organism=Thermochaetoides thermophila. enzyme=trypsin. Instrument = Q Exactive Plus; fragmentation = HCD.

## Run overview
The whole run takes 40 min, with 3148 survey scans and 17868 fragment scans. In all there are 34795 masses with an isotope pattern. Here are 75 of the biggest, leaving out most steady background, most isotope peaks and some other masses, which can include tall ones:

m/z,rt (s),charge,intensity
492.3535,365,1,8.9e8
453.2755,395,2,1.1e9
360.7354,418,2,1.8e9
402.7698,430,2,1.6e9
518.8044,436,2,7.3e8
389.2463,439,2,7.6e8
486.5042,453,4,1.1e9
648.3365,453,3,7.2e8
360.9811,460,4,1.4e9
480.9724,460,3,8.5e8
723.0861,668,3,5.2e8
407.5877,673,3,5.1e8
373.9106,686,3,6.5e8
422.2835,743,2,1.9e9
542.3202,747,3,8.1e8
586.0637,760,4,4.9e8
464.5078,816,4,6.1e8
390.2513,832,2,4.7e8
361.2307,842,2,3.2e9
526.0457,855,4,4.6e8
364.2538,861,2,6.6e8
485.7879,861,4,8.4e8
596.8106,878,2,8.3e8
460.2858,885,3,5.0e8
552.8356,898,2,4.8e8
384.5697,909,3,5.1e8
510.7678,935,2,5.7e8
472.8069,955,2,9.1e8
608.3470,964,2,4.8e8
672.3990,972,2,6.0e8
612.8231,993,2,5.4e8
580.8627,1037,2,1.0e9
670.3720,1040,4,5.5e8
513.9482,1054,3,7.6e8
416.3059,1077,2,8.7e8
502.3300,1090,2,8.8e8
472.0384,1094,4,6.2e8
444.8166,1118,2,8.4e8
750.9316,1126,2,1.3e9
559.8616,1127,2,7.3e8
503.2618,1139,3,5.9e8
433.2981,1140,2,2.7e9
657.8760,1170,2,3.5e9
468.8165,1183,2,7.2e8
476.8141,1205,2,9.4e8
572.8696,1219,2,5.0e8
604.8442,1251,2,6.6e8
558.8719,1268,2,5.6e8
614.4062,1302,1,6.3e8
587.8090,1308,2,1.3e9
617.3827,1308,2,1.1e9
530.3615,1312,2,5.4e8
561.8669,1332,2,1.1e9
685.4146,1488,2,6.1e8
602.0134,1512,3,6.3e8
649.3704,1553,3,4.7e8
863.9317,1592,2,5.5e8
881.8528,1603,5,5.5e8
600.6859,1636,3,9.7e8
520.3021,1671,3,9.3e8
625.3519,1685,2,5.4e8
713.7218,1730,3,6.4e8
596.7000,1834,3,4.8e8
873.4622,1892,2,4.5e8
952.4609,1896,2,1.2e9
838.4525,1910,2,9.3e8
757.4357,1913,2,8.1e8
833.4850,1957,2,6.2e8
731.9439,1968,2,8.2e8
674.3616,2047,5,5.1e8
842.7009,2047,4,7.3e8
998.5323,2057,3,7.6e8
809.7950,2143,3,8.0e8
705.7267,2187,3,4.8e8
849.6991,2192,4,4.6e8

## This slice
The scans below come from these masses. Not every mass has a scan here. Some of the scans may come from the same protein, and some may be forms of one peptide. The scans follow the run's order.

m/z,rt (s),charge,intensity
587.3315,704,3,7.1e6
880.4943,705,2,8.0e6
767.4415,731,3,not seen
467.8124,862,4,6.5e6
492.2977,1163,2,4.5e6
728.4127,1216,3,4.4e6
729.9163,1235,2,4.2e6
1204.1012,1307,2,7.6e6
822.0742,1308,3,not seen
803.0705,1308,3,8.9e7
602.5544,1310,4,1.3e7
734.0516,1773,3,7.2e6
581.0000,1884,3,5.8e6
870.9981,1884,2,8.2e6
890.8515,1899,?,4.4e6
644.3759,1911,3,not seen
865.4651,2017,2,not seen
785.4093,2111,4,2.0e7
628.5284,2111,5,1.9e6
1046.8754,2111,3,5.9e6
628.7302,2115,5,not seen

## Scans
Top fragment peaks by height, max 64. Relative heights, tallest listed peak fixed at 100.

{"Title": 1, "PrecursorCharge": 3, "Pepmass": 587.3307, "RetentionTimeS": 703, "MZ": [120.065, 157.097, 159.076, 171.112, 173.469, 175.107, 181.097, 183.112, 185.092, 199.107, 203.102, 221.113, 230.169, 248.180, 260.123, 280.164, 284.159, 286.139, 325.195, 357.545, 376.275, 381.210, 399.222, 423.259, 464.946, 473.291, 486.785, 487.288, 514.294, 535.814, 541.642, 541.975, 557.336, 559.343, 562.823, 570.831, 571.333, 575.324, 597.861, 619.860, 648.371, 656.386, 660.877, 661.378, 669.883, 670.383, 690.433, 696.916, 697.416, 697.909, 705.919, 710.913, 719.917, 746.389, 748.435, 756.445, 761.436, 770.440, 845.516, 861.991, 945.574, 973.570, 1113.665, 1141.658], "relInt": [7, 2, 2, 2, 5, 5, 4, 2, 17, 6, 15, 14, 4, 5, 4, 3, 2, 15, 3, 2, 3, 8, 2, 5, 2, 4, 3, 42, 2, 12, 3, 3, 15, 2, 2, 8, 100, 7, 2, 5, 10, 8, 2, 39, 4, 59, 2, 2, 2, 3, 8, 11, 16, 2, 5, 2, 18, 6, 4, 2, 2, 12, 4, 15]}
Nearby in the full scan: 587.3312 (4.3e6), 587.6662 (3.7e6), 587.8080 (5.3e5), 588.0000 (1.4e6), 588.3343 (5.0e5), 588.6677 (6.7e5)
Peptide: (+229.16)-K(+229.16)EEQPAPTVTTT (0.99)
Protein: Uncharacterized protein (CTHT_0021640, G0S3L0, Chaetomium thermophilum)
Fragment annotation: 120.065 y1 | 171.112 internal PT-CO | 181.097 internal PT-H2O | 199.107 internal PT | 203.102 y2-H2O | 221.113 y2 | 230.169 tag ion | 399.222 internal PTVT | 423.259 b3++ | 487.288 b4++ | 535.814 b5++ | 562.823 b6-NH3++ | 571.333 b6++ | 619.860 b7++ | 661.378 b8-H2O++ | 670.383 b8++ | 710.913 b9-H2O++ | 719.917 b9++ | 761.436 b10-H2O++ | 770.440 b10++ | 845.516 b3 | 945.574 a4 | 973.570 b4 | 1113.665 a6 | 1141.658 b6

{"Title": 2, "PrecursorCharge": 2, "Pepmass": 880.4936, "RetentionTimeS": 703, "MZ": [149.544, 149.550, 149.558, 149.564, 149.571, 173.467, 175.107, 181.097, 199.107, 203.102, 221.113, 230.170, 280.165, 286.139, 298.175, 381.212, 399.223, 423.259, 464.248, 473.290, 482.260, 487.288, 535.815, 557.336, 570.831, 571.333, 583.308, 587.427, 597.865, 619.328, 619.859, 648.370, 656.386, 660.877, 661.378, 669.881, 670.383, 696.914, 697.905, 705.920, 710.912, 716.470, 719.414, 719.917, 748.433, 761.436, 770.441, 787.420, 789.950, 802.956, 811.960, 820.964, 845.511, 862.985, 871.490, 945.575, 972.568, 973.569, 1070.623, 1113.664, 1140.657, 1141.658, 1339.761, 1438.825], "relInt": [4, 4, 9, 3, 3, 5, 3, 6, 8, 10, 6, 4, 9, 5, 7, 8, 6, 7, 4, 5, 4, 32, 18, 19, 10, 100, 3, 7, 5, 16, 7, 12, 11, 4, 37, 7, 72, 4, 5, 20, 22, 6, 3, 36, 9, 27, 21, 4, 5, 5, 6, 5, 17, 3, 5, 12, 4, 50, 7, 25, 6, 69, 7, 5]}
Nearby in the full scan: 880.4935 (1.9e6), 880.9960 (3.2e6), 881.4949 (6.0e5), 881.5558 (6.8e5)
The same neutral mass as scan 1, in a different charge state and at about the same time. Shared peaks include scan 1's b4, b6, b6++, b7++, b8++, b9++, b10++ and y2.
Peptide: (+229.16)-K(+229.16)EEQPAPTVTTT (0.99)
Protein: Uncharacterized protein (CTHT_0021640, G0S3L0, Chaetomium thermophilum)
Fragment annotation: 181.097 internal PT-H2O | 199.107 internal PT | 203.102 y2-H2O | 221.113 y2 | 230.170 tag ion | 280.165 internal PTV-H2O | 298.175 internal PTV | 399.223 internal PTVT | 571.333 b6++ | 587.427 b1 | 619.328 y6 | 619.859 b7++ | 661.378 b8-H2O++ | 670.383 b8++ | 710.912 b9-H2O++ | 716.470 b2 | 719.917 b9++ | 761.436 b10-H2O++ | 770.441 b10++ | 787.420 y8 | 811.960 b11-H2O++ | 820.964 b11++ | 845.511 b3 | 871.490 parent-H2O++ | 945.575 a4 | 973.569 b4 | 1070.623 b5 | 1113.664 a6 | 1141.658 b6 | 1339.761 b8 | 1438.825 b9

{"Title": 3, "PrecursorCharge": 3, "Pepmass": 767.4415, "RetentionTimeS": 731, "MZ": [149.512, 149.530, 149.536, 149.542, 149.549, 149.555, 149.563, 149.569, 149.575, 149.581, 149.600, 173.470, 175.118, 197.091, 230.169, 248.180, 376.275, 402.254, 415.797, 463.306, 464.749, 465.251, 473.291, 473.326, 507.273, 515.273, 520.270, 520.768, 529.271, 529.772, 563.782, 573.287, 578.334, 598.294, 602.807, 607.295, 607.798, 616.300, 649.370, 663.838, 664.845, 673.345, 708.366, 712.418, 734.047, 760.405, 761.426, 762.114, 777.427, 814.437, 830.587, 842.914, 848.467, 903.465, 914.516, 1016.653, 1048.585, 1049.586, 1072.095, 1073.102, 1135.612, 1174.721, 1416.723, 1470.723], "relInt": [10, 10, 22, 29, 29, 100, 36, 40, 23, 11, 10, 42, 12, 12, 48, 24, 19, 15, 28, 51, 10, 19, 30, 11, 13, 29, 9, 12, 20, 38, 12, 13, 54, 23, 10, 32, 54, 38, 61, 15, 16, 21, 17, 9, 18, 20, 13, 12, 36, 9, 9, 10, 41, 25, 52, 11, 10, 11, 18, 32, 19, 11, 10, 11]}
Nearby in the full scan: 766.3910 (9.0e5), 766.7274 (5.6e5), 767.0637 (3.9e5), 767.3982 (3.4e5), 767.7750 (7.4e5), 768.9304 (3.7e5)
Peptide: (+229.16)-TAAPAANASAASAADK(+229.16)PK(+229.16) (0.90)
Protein: Uncharacterized protein (CTHT_0021640, G0S3L0, Chaetomium thermophilum)
Fragment annotation: 230.169 tag ion | 376.275 y1 | 402.254 b2 | 415.797 y3++ | 473.291 b3 | 473.326 y2 | 712.418 b6 | 830.587 y3 | 1016.653 y5 | 1174.721 y7 | 1470.723 b15

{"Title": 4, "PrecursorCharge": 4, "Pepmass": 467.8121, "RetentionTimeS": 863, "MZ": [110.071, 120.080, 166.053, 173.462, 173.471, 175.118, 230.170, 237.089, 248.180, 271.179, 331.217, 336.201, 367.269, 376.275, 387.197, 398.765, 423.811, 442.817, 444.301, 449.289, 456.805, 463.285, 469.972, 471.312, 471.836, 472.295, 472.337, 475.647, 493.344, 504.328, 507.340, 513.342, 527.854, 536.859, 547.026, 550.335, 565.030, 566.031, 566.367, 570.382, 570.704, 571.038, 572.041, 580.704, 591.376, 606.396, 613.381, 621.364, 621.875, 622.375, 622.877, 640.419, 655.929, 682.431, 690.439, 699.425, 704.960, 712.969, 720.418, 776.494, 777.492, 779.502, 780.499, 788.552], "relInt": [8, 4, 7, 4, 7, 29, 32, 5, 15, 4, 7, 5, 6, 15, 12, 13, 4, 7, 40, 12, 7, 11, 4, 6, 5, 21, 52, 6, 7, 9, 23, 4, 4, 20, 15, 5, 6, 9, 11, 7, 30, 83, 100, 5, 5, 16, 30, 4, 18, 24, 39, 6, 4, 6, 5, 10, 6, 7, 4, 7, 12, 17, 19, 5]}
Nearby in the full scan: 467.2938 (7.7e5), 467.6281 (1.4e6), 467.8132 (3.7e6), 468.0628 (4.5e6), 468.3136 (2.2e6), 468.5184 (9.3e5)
Peptide: (+229.16)-TIPVREPIK(+229.16)K(+229.16) (0.99)
Protein: peptidylprolyl isomerase (CTHT_0005290, G0RY38, Chaetomium thermophilum)
Fragment annotation: 230.170 tag ion | 331.217 b1 | 367.269 y2++ | 376.275 y1 | 398.765 b5++ | 423.811 y3++ | 444.301 b2 | 463.285 b6++ | 472.337 y4++ | 475.647 y8+++ | 513.342 y9+++ | 527.854 y5-H2O++ | 536.859 y5++ | 606.396 y6-NH3++ | 640.419 b4 | 655.929 y7-NH3++ | 712.969 y8++ | 779.502 b5-NH3

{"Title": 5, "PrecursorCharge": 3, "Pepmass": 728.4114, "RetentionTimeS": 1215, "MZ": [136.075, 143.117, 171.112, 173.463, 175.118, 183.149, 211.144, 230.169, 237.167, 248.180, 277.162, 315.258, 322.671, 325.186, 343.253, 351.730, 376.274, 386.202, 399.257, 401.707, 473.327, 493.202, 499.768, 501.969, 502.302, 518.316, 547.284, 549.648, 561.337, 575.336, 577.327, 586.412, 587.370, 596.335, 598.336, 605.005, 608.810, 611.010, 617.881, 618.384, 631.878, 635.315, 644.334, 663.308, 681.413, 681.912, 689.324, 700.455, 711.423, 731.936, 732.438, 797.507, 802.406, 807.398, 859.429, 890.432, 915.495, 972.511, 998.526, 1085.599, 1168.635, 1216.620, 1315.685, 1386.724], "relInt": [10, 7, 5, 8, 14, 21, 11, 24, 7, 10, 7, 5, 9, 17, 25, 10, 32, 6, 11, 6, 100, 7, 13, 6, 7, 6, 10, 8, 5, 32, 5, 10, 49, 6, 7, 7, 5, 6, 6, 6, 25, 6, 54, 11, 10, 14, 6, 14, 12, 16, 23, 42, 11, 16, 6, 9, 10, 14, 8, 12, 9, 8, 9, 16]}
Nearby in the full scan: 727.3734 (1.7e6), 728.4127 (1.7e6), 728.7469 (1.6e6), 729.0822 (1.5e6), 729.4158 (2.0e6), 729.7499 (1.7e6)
Peptide: VAPEEHPVLLTEAPINPK(+229.16) (0.99)
Protein: Actin (CTHT_0062070, G0SE15, Chaetomium thermophilum)
Fragment annotation: 143.117 a2 | 171.112 b2 | 230.169 tag ion | 237.167 y2++ | 325.186 internal PIN | 376.274 y1 | 399.257 y5++ | 473.327 y2 | 493.202 internal PEEH | 587.370 y3 | 635.315 a6 | 663.308 b6 | 689.324 internal PEEHPV | 700.455 y4 | 797.507 y5 | 859.429 b8 | 972.511 b9 | 1085.599 b10 | 1168.635 b11-H2O | 1315.685 b12 | 1386.724 b13

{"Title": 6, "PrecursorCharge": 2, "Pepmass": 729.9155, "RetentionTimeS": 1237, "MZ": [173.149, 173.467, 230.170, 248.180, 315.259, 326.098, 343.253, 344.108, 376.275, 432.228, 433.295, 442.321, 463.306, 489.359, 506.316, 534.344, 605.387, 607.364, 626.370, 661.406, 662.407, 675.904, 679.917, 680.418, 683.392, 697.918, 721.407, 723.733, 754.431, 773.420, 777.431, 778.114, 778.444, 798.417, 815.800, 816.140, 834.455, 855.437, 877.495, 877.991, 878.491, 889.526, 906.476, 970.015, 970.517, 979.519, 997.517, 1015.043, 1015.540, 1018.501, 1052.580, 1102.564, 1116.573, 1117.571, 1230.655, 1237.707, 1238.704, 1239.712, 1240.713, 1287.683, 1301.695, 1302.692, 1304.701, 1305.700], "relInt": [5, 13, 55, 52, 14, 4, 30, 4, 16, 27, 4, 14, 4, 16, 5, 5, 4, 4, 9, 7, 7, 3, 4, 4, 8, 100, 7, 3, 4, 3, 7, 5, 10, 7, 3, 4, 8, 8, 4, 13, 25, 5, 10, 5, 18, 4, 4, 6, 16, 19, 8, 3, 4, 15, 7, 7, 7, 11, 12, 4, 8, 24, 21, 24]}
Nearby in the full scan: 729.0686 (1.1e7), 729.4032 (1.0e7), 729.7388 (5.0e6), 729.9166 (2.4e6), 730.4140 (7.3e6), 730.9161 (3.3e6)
Peptide: (+229.16)-LYTTM(+15.99)DLK(+229.16) (0.90)
Protein: Eukaryotic translation initiation factor 3 subunit L (CTHT_0026930, G0S6U7, Chaetomium thermophilum)
Fragment annotation: 230.170 tag ion | 315.259 a1 | 343.253 b1 | 376.275 y1 | 489.359 y2 | 506.316 b2 | 607.364 b3 | 697.918 parent-CH4SO++ | 721.407 parent-NH3++ | 834.455 y5-H2O | 906.476 b6-CH4SO | 1052.580 y7-CH4SO | 1116.573 y7

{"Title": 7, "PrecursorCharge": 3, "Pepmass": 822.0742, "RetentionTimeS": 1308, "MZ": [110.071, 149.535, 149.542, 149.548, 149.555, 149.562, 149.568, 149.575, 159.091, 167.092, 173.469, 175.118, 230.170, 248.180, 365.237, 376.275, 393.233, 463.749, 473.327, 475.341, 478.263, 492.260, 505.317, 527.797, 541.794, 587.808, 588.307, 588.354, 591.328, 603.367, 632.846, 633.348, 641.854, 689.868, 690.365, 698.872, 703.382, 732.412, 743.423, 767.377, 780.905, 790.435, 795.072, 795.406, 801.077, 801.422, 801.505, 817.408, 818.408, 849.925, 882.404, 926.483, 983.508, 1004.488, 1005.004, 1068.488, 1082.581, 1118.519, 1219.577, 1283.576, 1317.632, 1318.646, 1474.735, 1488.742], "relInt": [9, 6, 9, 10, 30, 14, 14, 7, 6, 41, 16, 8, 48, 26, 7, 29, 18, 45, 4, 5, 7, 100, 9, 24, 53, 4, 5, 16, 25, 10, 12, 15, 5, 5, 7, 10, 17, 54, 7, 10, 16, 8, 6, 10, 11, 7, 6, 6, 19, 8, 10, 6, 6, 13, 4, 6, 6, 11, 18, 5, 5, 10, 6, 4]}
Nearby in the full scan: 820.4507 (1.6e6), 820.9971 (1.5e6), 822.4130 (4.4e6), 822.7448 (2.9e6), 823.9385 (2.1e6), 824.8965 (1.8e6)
Peptide: (+229.16)-YPIEH(+57.02)GVVTNWDDM(+15.99)EK(+229.16) (0.90)
Protein: Actin (CTHT_0062070, G0SE15, Chaetomium thermophilum)
Fragment annotation: 110.071 immonium H | 159.091 immonium W | 230.170 tag ion | 365.237 a1 | 376.275 y1 | 393.233 b1 | 463.749 b5++ | 492.260 b6++ | 505.317 y2 | 541.794 b7++ | 588.354 y3-CH4SO | 591.328 b8++ | 603.367 b3 | 632.846 b9-H2O++ | 633.348 b9-H2O++ 13C | 641.854 b9++ | 689.868 b10-H2O++ | 690.365 b10-NH3++ | 698.872 b10++ | 703.382 y4-CH4SO | 732.412 b4 | 767.377 y4 | 818.408 y5-CH4SO | 882.404 y5 | 926.483 b5 | 983.508 b6 | 1004.488 y6-CH4SO | 1068.488 y6 | 1082.581 b7 | 1219.577 y8-CH4SO | 1283.576 y8 | 1318.646 y9-CH4SO | 1474.735 y11-CH4SO

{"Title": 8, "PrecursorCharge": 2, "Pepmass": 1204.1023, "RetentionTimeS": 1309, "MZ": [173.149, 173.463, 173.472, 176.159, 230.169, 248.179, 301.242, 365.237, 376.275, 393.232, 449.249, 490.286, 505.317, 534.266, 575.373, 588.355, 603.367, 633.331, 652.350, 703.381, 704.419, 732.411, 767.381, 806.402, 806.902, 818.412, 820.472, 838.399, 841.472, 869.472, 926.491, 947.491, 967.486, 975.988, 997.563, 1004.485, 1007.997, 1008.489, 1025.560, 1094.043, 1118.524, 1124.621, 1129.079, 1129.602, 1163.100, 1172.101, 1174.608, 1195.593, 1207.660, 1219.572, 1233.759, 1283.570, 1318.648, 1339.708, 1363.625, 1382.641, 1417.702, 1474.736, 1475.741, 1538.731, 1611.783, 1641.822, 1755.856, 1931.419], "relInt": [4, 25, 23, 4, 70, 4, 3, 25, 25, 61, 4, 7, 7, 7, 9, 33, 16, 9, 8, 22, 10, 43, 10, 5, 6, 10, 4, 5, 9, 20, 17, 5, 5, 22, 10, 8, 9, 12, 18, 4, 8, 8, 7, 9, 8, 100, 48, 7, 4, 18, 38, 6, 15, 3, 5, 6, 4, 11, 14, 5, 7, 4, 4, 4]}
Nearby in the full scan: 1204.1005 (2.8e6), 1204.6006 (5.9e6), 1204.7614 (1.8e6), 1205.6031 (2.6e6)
Against scan 7, this peptide measures about 57.01 Da lighter. Recurring here: scan 7's b1, b3, b4, y1, y2, y4 and y8. Moved by the same mass: scan 7's b5 to 869.472, b6 to 926.491, b7 to 1025.560.
Peptide: (+229.16)-YPIEHGVVTNWDDM(+15.99)EK(+229.16) (0.99)
Protein: Actin (CTHT_0062070, G0SE15, Chaetomium thermophilum)
Fragment annotation: 230.169 tag ion | 365.237 a1 | 376.275 y1 | 393.232 b1 | 490.286 b2 | 505.317 y2 | 534.266 internal PIEHG | 575.373 a3 | 588.355 y3-CH4SO | 603.367 b3 | 633.331 internal PIEHGV | 652.350 y3 | 703.381 y4-CH4SO | 704.419 a4 | 732.411 b4 | 767.381 y4 | 806.402 y12-CH4SO++ | 806.902 y12-CH4SO++ 13C | 818.412 y5-CH4SO | 838.399 y12++ | 841.472 a5 | 869.472 b5 | 926.491 b6 | 975.988 y15-CH4SO++ | 997.563 a7 | 1004.485 y6-CH4SO | 1007.997 y15++ | 1025.560 b7 | 1118.524 y7-CH4SO | 1124.621 b8 | 1172.101 parent-CH4SO++ | 1195.593 parent-NH3++ | 1207.660 b9-H2O | 1219.572 y8-CH4SO | 1283.570 y8 | 1318.648 y9-CH4SO | 1339.708 b10 | 1382.641 y9 | 1474.736 y11-CH4SO | 1475.741 y11-CH4SO 13C | 1538.731 y11 | 1611.783 y12-CH4SO | 1755.856 b13

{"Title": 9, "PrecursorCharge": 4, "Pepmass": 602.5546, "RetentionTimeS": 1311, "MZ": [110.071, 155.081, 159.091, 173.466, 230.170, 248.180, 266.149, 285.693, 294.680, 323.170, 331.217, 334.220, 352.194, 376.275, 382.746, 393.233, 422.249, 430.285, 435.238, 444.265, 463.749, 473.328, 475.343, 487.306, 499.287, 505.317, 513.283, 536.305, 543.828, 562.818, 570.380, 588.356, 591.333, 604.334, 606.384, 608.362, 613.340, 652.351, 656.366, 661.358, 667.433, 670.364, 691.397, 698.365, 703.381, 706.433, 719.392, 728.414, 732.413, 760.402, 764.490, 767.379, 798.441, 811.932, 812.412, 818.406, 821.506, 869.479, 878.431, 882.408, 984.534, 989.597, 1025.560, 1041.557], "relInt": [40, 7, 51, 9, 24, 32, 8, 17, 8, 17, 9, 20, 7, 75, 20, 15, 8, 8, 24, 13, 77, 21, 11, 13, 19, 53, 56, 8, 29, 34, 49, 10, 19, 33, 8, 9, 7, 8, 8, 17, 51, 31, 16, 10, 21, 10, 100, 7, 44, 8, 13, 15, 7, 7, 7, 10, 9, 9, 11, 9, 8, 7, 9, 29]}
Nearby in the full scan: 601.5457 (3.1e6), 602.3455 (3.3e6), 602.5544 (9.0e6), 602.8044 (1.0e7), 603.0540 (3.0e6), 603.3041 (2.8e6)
Same neutral mass as scan 8, at another charge and at about the same time. Shared peaks include scan 8's b1, b4, b7, y1, y2, y3 and y4.
Peptide: (+229.16)-YPIEHGVVTNWDDM(+15.99)EK(+229.16) (0.99)
Protein: Actin (CTHT_0062070, G0SE15, Chaetomium thermophilum)
Fragment annotation: 110.071 immonium H | 159.091 immonium W | 230.170 tag ion | 376.275 y1 | 393.233 b1 | 435.238 b5++ | 463.749 b6++ | 487.306 y2-H2O | 505.317 y2 | 513.283 b7++ | 562.818 b8++ | 588.356 y3-CH4SO | 604.334 b9-H2O++ | 613.340 b9++ | 652.351 y3 | 661.358 b10-H2O++ | 670.364 b10++ | 703.381 y4-CH4SO | 732.413 b4 | 767.379 y4 | 818.406 y5-CH4SO | 878.431 b13++ | 882.408 y5 | 1025.560 b7
Looks chimeric with: (+229.16)-VDFQPPAGPPPPK(+229.16) [z=3] - 444.265 b2 | 473.328 y2 | 570.380 y3 | 591.333 b3 | 667.433 y4 | 719.392 b4 | 764.490 y5 | 821.506 y6 | 984.534 b7 | 989.597 y8 | 1041.557 b8

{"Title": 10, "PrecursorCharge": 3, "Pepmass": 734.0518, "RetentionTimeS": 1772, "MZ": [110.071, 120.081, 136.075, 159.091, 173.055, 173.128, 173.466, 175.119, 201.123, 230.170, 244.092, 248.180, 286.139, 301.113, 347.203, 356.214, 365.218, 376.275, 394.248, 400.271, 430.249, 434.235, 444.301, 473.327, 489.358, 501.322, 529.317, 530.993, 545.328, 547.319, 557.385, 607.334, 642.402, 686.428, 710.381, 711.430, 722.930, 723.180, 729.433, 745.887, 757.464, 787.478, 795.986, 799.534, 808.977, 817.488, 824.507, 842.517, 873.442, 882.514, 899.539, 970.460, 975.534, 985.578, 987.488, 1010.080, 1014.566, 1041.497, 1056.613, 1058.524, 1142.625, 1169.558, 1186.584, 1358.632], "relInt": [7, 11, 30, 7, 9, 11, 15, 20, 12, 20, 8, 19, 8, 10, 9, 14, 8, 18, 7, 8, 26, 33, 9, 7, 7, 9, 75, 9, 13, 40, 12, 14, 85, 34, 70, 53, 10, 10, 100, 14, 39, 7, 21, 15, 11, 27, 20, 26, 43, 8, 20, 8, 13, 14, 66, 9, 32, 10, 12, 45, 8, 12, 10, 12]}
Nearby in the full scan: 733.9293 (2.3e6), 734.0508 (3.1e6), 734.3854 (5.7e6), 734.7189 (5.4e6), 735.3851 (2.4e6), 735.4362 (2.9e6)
Peptide: (+229.16)-AEVISLGDQANYYLSTAR (0.99)
Protein: Putative exosome 3'->5 protein (CTHT_0062250, G0SE33, Chaetomium thermophilum)
Fragment annotation: 136.075 immonium Y | 173.055 internal GD | 173.128 internal IS-CO | 175.119 y1 | 201.123 internal IS | 230.170 tag ion | 244.092 internal DQ | 286.139 internal LGD | 301.113 internal GDQ | 347.203 y3 | 430.249 b2 | 434.235 y4 | 501.322 a3 | 529.317 b3 | 547.319 y5 | 642.402 b4 | 710.381 y6 | 729.433 b5 | 824.507 b6-H2O | 842.517 b6 | 873.442 y7 | 899.539 b7 | 970.460 y8-NH3 | 987.488 y8 | 1014.566 b8 | 1041.497 y9-NH3 | 1058.524 y9 | 1142.625 b9 | 1169.558 y10-NH3 | 1186.584 y10 | 1358.632 y12

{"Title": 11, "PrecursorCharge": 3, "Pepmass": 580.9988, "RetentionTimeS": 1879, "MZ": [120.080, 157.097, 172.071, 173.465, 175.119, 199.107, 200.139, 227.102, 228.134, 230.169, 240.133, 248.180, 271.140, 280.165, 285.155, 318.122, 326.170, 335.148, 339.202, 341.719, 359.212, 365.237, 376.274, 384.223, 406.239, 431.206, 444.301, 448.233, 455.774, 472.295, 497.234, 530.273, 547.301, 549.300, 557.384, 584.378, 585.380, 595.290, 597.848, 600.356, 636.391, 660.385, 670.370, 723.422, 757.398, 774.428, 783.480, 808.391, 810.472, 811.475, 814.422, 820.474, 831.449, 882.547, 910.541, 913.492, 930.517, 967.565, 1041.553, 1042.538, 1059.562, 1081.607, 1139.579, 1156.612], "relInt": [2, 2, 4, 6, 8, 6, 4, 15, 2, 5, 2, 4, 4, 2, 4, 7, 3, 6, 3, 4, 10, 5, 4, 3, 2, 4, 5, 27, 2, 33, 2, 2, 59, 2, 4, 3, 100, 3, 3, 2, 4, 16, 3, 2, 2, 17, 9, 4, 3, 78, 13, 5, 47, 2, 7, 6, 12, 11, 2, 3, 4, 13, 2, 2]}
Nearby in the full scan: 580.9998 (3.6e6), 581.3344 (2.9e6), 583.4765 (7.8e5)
Peptide: (+229.16)-EILPEVGNIVLC(+57.02)R (0.99)
Protein: Putative exosome 3'->5 protein (CTHT_0062250, G0SE33, Chaetomium thermophilum)
Fragment annotation: 157.097 internal VG | 172.071 internal GN | 175.119 y1 | 199.107 internal PE-CO | 200.139 internal NI-CO | 227.102 internal PE | 228.134 internal NI | 230.169 tag ion | 271.140 internal VGN | 285.155 internal GNI | 318.122 y2-NH3 | 326.170 internal PEV | 335.148 y2 | 359.212 b1 | 384.223 internal VGNI | 431.206 y3-NH3 | 444.301 a2 | 448.233 y3 | 472.295 b2 | 497.234 internal PEVGN | 530.273 y4-NH3 | 547.301 y4 | 557.384 a3 | 585.380 b3 | 660.385 y5 | 757.398 y6-NH3 | 774.428 y6 | 783.480 a5 | 811.475 b5 | 814.422 y7-NH3 | 831.449 y7 | 882.547 a6 | 910.541 b6 | 913.492 y8-NH3 | 930.517 y8 | 967.565 b7 | 1041.553 y9-H2O | 1042.538 y9-NH3 | 1059.562 y9 | 1081.607 b8 | 1139.579 y10-NH3 | 1156.612 y10

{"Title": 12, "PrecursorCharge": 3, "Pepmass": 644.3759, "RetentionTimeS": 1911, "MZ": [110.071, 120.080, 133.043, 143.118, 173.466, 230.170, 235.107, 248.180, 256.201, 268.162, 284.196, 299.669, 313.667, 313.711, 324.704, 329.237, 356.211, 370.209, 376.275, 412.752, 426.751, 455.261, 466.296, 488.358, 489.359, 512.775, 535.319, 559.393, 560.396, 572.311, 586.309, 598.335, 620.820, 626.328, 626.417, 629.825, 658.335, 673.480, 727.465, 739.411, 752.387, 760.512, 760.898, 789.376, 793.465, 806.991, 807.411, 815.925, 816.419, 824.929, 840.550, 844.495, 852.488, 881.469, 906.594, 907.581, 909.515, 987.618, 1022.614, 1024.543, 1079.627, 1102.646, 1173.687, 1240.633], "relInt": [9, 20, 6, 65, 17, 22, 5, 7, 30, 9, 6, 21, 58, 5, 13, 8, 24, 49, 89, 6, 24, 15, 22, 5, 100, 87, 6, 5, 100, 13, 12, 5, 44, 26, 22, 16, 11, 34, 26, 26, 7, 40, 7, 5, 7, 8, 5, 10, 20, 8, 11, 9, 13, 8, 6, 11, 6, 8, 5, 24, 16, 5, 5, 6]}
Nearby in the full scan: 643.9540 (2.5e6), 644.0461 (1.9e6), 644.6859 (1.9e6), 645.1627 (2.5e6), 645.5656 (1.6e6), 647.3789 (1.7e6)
Peptide: (+229.16)-VHC(+57.02)LLGDFSLALK(+229.16) (0.99)
Protein: Eukaryotic translation initiation factor 3 subunit L (CTHT_0026930, G0S6U7, Chaetomium thermophilum)
Fragment annotation: 110.071 immonium H | 120.080 immonium F | 133.043 immonium C(cam) | 230.170 tag ion | 235.107 internal FS | 284.196 internal LLG | 313.667 b3++ | 329.237 b1 | 370.209 b4++ | 376.275 y1 | 426.751 b5++ | 455.261 b6++ | 466.296 b2 | 489.359 y2 | 512.775 b7++ | 560.396 y3 | 586.309 b8++ | 598.335 a3 | 620.820 b9-H2O++ | 626.328 b3 | 629.825 b9++ | 673.480 y4 | 739.411 b4 | 760.512 y5 | 852.488 b5 | 907.581 y6 | 909.515 b6 | 1022.614 y7 | 1024.543 b7 | 1079.627 y8 | 1240.633 b9-H2O

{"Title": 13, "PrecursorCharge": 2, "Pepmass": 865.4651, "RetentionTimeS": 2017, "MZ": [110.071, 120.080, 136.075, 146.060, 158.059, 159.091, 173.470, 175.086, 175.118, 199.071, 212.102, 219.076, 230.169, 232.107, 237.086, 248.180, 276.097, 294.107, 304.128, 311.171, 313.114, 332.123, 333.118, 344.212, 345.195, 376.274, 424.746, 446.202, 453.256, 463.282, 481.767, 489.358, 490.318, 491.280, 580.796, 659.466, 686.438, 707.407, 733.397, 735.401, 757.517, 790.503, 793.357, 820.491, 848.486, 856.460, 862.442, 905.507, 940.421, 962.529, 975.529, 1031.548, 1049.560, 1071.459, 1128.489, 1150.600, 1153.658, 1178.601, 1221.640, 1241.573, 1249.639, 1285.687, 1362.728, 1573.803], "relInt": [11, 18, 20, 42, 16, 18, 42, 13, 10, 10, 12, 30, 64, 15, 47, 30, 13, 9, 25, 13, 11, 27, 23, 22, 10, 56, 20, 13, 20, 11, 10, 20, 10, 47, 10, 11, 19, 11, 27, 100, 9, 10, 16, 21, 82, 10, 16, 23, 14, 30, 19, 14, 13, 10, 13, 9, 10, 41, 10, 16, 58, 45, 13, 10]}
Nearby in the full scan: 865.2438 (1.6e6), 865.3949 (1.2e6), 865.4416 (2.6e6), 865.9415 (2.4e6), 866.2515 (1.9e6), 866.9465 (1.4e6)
Peptide: (+229.16)-N(+0.98)TMSEFMGLIK(+229.16) (0.75)
Protein: homogentisate 1,2-dioxygenase (CTHT_0044520, G0S946, Chaetomium thermophilum), if the peptide is right
Fragment annotation: 120.080 immonium F | 230.169 tag ion | 345.195 b1 | 376.274 y1 | 489.358 y2 | 659.466 y4 | 790.503 y5 | 793.357 b5 | 856.460 parent-H2O++ | 940.421 b6 | 1071.459 b7 | 1128.489 b8 | 1153.658 y8 | 1241.573 b9

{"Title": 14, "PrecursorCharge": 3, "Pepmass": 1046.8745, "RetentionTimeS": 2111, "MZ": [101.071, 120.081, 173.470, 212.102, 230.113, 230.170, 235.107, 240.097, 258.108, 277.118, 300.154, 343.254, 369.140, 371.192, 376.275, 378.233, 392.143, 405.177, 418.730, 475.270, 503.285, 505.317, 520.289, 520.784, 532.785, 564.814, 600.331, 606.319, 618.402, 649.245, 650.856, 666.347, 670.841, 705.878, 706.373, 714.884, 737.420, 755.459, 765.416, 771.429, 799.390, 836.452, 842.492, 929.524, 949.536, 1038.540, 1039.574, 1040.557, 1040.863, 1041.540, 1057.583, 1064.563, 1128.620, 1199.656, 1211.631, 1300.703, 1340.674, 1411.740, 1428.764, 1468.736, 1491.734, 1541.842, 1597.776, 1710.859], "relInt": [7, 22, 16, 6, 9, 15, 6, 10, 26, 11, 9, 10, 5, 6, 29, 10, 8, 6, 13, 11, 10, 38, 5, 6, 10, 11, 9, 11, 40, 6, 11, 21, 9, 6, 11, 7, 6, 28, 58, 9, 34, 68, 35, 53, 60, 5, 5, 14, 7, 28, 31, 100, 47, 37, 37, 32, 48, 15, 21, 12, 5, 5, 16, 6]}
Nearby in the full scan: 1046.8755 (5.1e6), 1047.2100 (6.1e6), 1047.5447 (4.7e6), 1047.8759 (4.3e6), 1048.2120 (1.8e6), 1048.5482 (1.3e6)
Peptide: (+229.16)-LC(+57.02)YVALDFEQEIQTAAQSSHLEK(+229.16) (0.99)
Protein: Actin (CTHT_0062070, G0SE15, Chaetomium thermophilum)
Fragment annotation: 101.071 immonium Q | 120.081 immonium F | 212.102 internal QT-H2O | 230.113 internal QT | 230.170 tag ion | 240.097 internal EQ-H2O | 258.108 internal EQ | 277.118 internal FE | 300.154 internal ALD | 343.254 b1 | 371.192 internal QEI | 376.275 y1 | 378.233 y4++ | 392.143 internal DFE | 405.177 internal FEQ | 503.285 b2 | 505.317 y2 | 520.289 y7-H2O++ | 520.784 y7-NH3++ | 564.814 y8++ | 600.331 y9++ | 618.402 y3 | 650.856 y10++ | 666.347 b3 | 705.878 y11-H2O++ | 706.373 y11-NH3++ | 714.884 y11++ | 737.420 a4 | 755.459 y4 | 765.416 b4 | 771.429 y12++ | 836.452 b5 | 842.492 y5 | 929.524 y6 | 949.536 b6 | 1039.574 y7-H2O | 1040.557 y7-NH3 | 1040.863 parent-H2O+++ | 1057.583 y7 | 1064.563 b7 | 1128.620 y8 | 1199.656 y9 | 1211.631 b8 | 1300.703 y10 | 1340.674 b9 | 1411.740 y11-NH3 | 1428.764 y11 | 1468.736 b10 | 1541.842 y12 | 1597.776 b11 | 1710.859 b12

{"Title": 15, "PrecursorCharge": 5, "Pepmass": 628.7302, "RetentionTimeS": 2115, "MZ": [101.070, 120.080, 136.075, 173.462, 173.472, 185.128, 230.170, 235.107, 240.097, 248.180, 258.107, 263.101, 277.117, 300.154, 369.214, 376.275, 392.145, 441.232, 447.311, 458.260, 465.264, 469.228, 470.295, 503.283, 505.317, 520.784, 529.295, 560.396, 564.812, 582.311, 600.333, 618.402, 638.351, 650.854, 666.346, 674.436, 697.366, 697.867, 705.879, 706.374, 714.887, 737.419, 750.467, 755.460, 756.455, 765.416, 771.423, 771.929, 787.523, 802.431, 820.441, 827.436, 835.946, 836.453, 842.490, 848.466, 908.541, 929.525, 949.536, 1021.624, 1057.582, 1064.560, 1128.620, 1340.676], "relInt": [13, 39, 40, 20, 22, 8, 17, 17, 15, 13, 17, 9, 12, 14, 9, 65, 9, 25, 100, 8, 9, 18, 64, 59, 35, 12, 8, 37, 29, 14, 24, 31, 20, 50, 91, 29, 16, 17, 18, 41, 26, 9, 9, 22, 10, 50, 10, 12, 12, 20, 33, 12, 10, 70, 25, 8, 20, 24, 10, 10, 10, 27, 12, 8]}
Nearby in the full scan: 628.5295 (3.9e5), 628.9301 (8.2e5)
Peptide: (+229.16)-LC(+57.02)YVALDFEQEIQTAAQSSHLEK(+229.16) with an M+1 precursor (0.99)
Protein: Actin (CTHT_0062070, G0SE15, Chaetomium thermophilum)
Fragment annotation: 101.070 immonium Q | 120.080 immonium F | 136.075 immonium Y | 185.128 internal AL | 230.170 tag ion | 235.107 internal DF-CO | 240.097 internal EQ-H2O | 258.107 internal EQ | 263.101 internal DF | 277.117 internal FE | 300.154 internal ALD | 376.275 y1 | 392.145 internal DFE | 465.264 y6++ | 503.283 b2 | 505.317 y2 | 520.784 y7-NH3++ | 529.295 y7++ | 564.812 y8++ | 600.333 y9++ | 618.402 y3 | 638.351 a3 | 650.854 y10++ | 666.346 b3 | 705.879 y11-H2O++ | 706.374 y11-NH3++ | 714.887 y11++ | 737.419 a4 | 755.460 y4 | 765.416 b4 | 771.423 y12++ | 771.929 y12++ 13C | 827.436 y13-NH3++ | 835.946 y13++ | 836.453 b5 | 842.490 y5 | 929.525 y6 | 949.536 b6 | 1057.582 y7 | 1064.560 b7 | 1128.620 y8 | 1340.676 b9

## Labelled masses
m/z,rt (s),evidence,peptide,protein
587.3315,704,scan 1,(+229.16)-K(+229.16)EEQPAPTVTTT,Uncharacterized protein (G0S3L0)
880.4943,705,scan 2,(+229.16)-K(+229.16)EEQPAPTVTTT,Uncharacterized protein (G0S3L0)
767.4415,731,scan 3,(+229.16)-TAAPAANASAASAADK(+229.16)PK(+229.16),Uncharacterized protein (G0S3L0)
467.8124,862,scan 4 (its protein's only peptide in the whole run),(+229.16)-TIPVREPIK(+229.16)K(+229.16),peptidylprolyl isomerase (G0RY38) (rests on one peptide)
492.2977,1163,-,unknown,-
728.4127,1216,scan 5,VAPEEHPVLLTEAPINPK(+229.16),Actin (G0SE15)
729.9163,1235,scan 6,(+229.16)-LYTTM(+15.99)DLK(+229.16),Eukaryotic translation initiation factor 3 subunit L (G0S6U7)
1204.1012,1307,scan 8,(+229.16)-YPIEHGVVTNWDDM(+15.99)EK(+229.16),Actin (G0SE15)
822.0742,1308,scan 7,(+229.16)-YPIEH(+57.02)GVVTNWDDM(+15.99)EK(+229.16),Actin (G0SE15)
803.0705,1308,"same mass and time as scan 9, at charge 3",(+229.16)-YPIEHGVVTNWDDM(+15.99)EK(+229.16),Actin (G0SE15)
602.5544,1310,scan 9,(+229.16)-YPIEHGVVTNWDDM(+15.99)EK(+229.16),Actin (G0SE15)
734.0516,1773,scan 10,(+229.16)-AEVISLGDQANYYLSTAR,Putative exosome 3'->5 protein (G0SE33)
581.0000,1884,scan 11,(+229.16)-EILPEVGNIVLC(+57.02)R,Putative exosome 3'->5 protein (G0SE33)
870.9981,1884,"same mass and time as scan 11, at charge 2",(+229.16)-EILPEVGNIVLC(+57.02)R,Putative exosome 3'->5 protein (G0SE33)
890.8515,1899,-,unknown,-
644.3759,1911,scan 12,(+229.16)-VHC(+57.02)LLGDFSLALK(+229.16),Eukaryotic translation initiation factor 3 subunit L (G0S6U7)
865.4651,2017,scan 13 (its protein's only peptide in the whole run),(+229.16)-N(+0.98)TMSEFMGLIK(+229.16) (uncertain),"homogentisate 1,2-dioxygenase (G0S946), if the peptide is right (rests on one peptide)"
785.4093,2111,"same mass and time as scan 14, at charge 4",(+229.16)-LC(+57.02)YVALDFEQEIQTAAQSSHLEK(+229.16),Actin (G0SE15)
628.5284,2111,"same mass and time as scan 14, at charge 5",(+229.16)-LC(+57.02)YVALDFEQEIQTAAQSSHLEK(+229.16),Actin (G0SE15)
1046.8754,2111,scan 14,(+229.16)-LC(+57.02)YVALDFEQEIQTAAQSSHLEK(+229.16),Actin (G0SE15)
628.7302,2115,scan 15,(+229.16)-LC(+57.02)YVALDFEQEIQTAAQSSHLEK(+229.16) with an M+1 precursor,Actin (G0SE15)

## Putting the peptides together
- Scans 1, 2 and 3: 2 peptides of Uncharacterized protein (CTHT_0021640, G0S3L0, Chaetomium thermophilum). These scans cover residues 47-64 and 149-160 of its 168 residues.
- Scans 5, 7, 8, 9, 14 and 15: 3 peptides of Actin (CTHT_0062070, G0SE15, Chaetomium thermophilum). These scans cover residues 69-84, 96-113 and 216-238 of its 375 residues.
- Scans 6 and 12: 2 peptides of Eukaryotic translation initiation factor 3 subunit L (CTHT_0026930, G0S6U7, Chaetomium thermophilum). These scans cover residues 204-216 and 389-396 of its 474 residues.
- Scans 10 and 11: 2 peptides of Putative exosome 3'->5 protein (CTHT_0062250, G0SE33, Chaetomium thermophilum). These scans cover residues 94-106 and 162-179 of its 220 residues.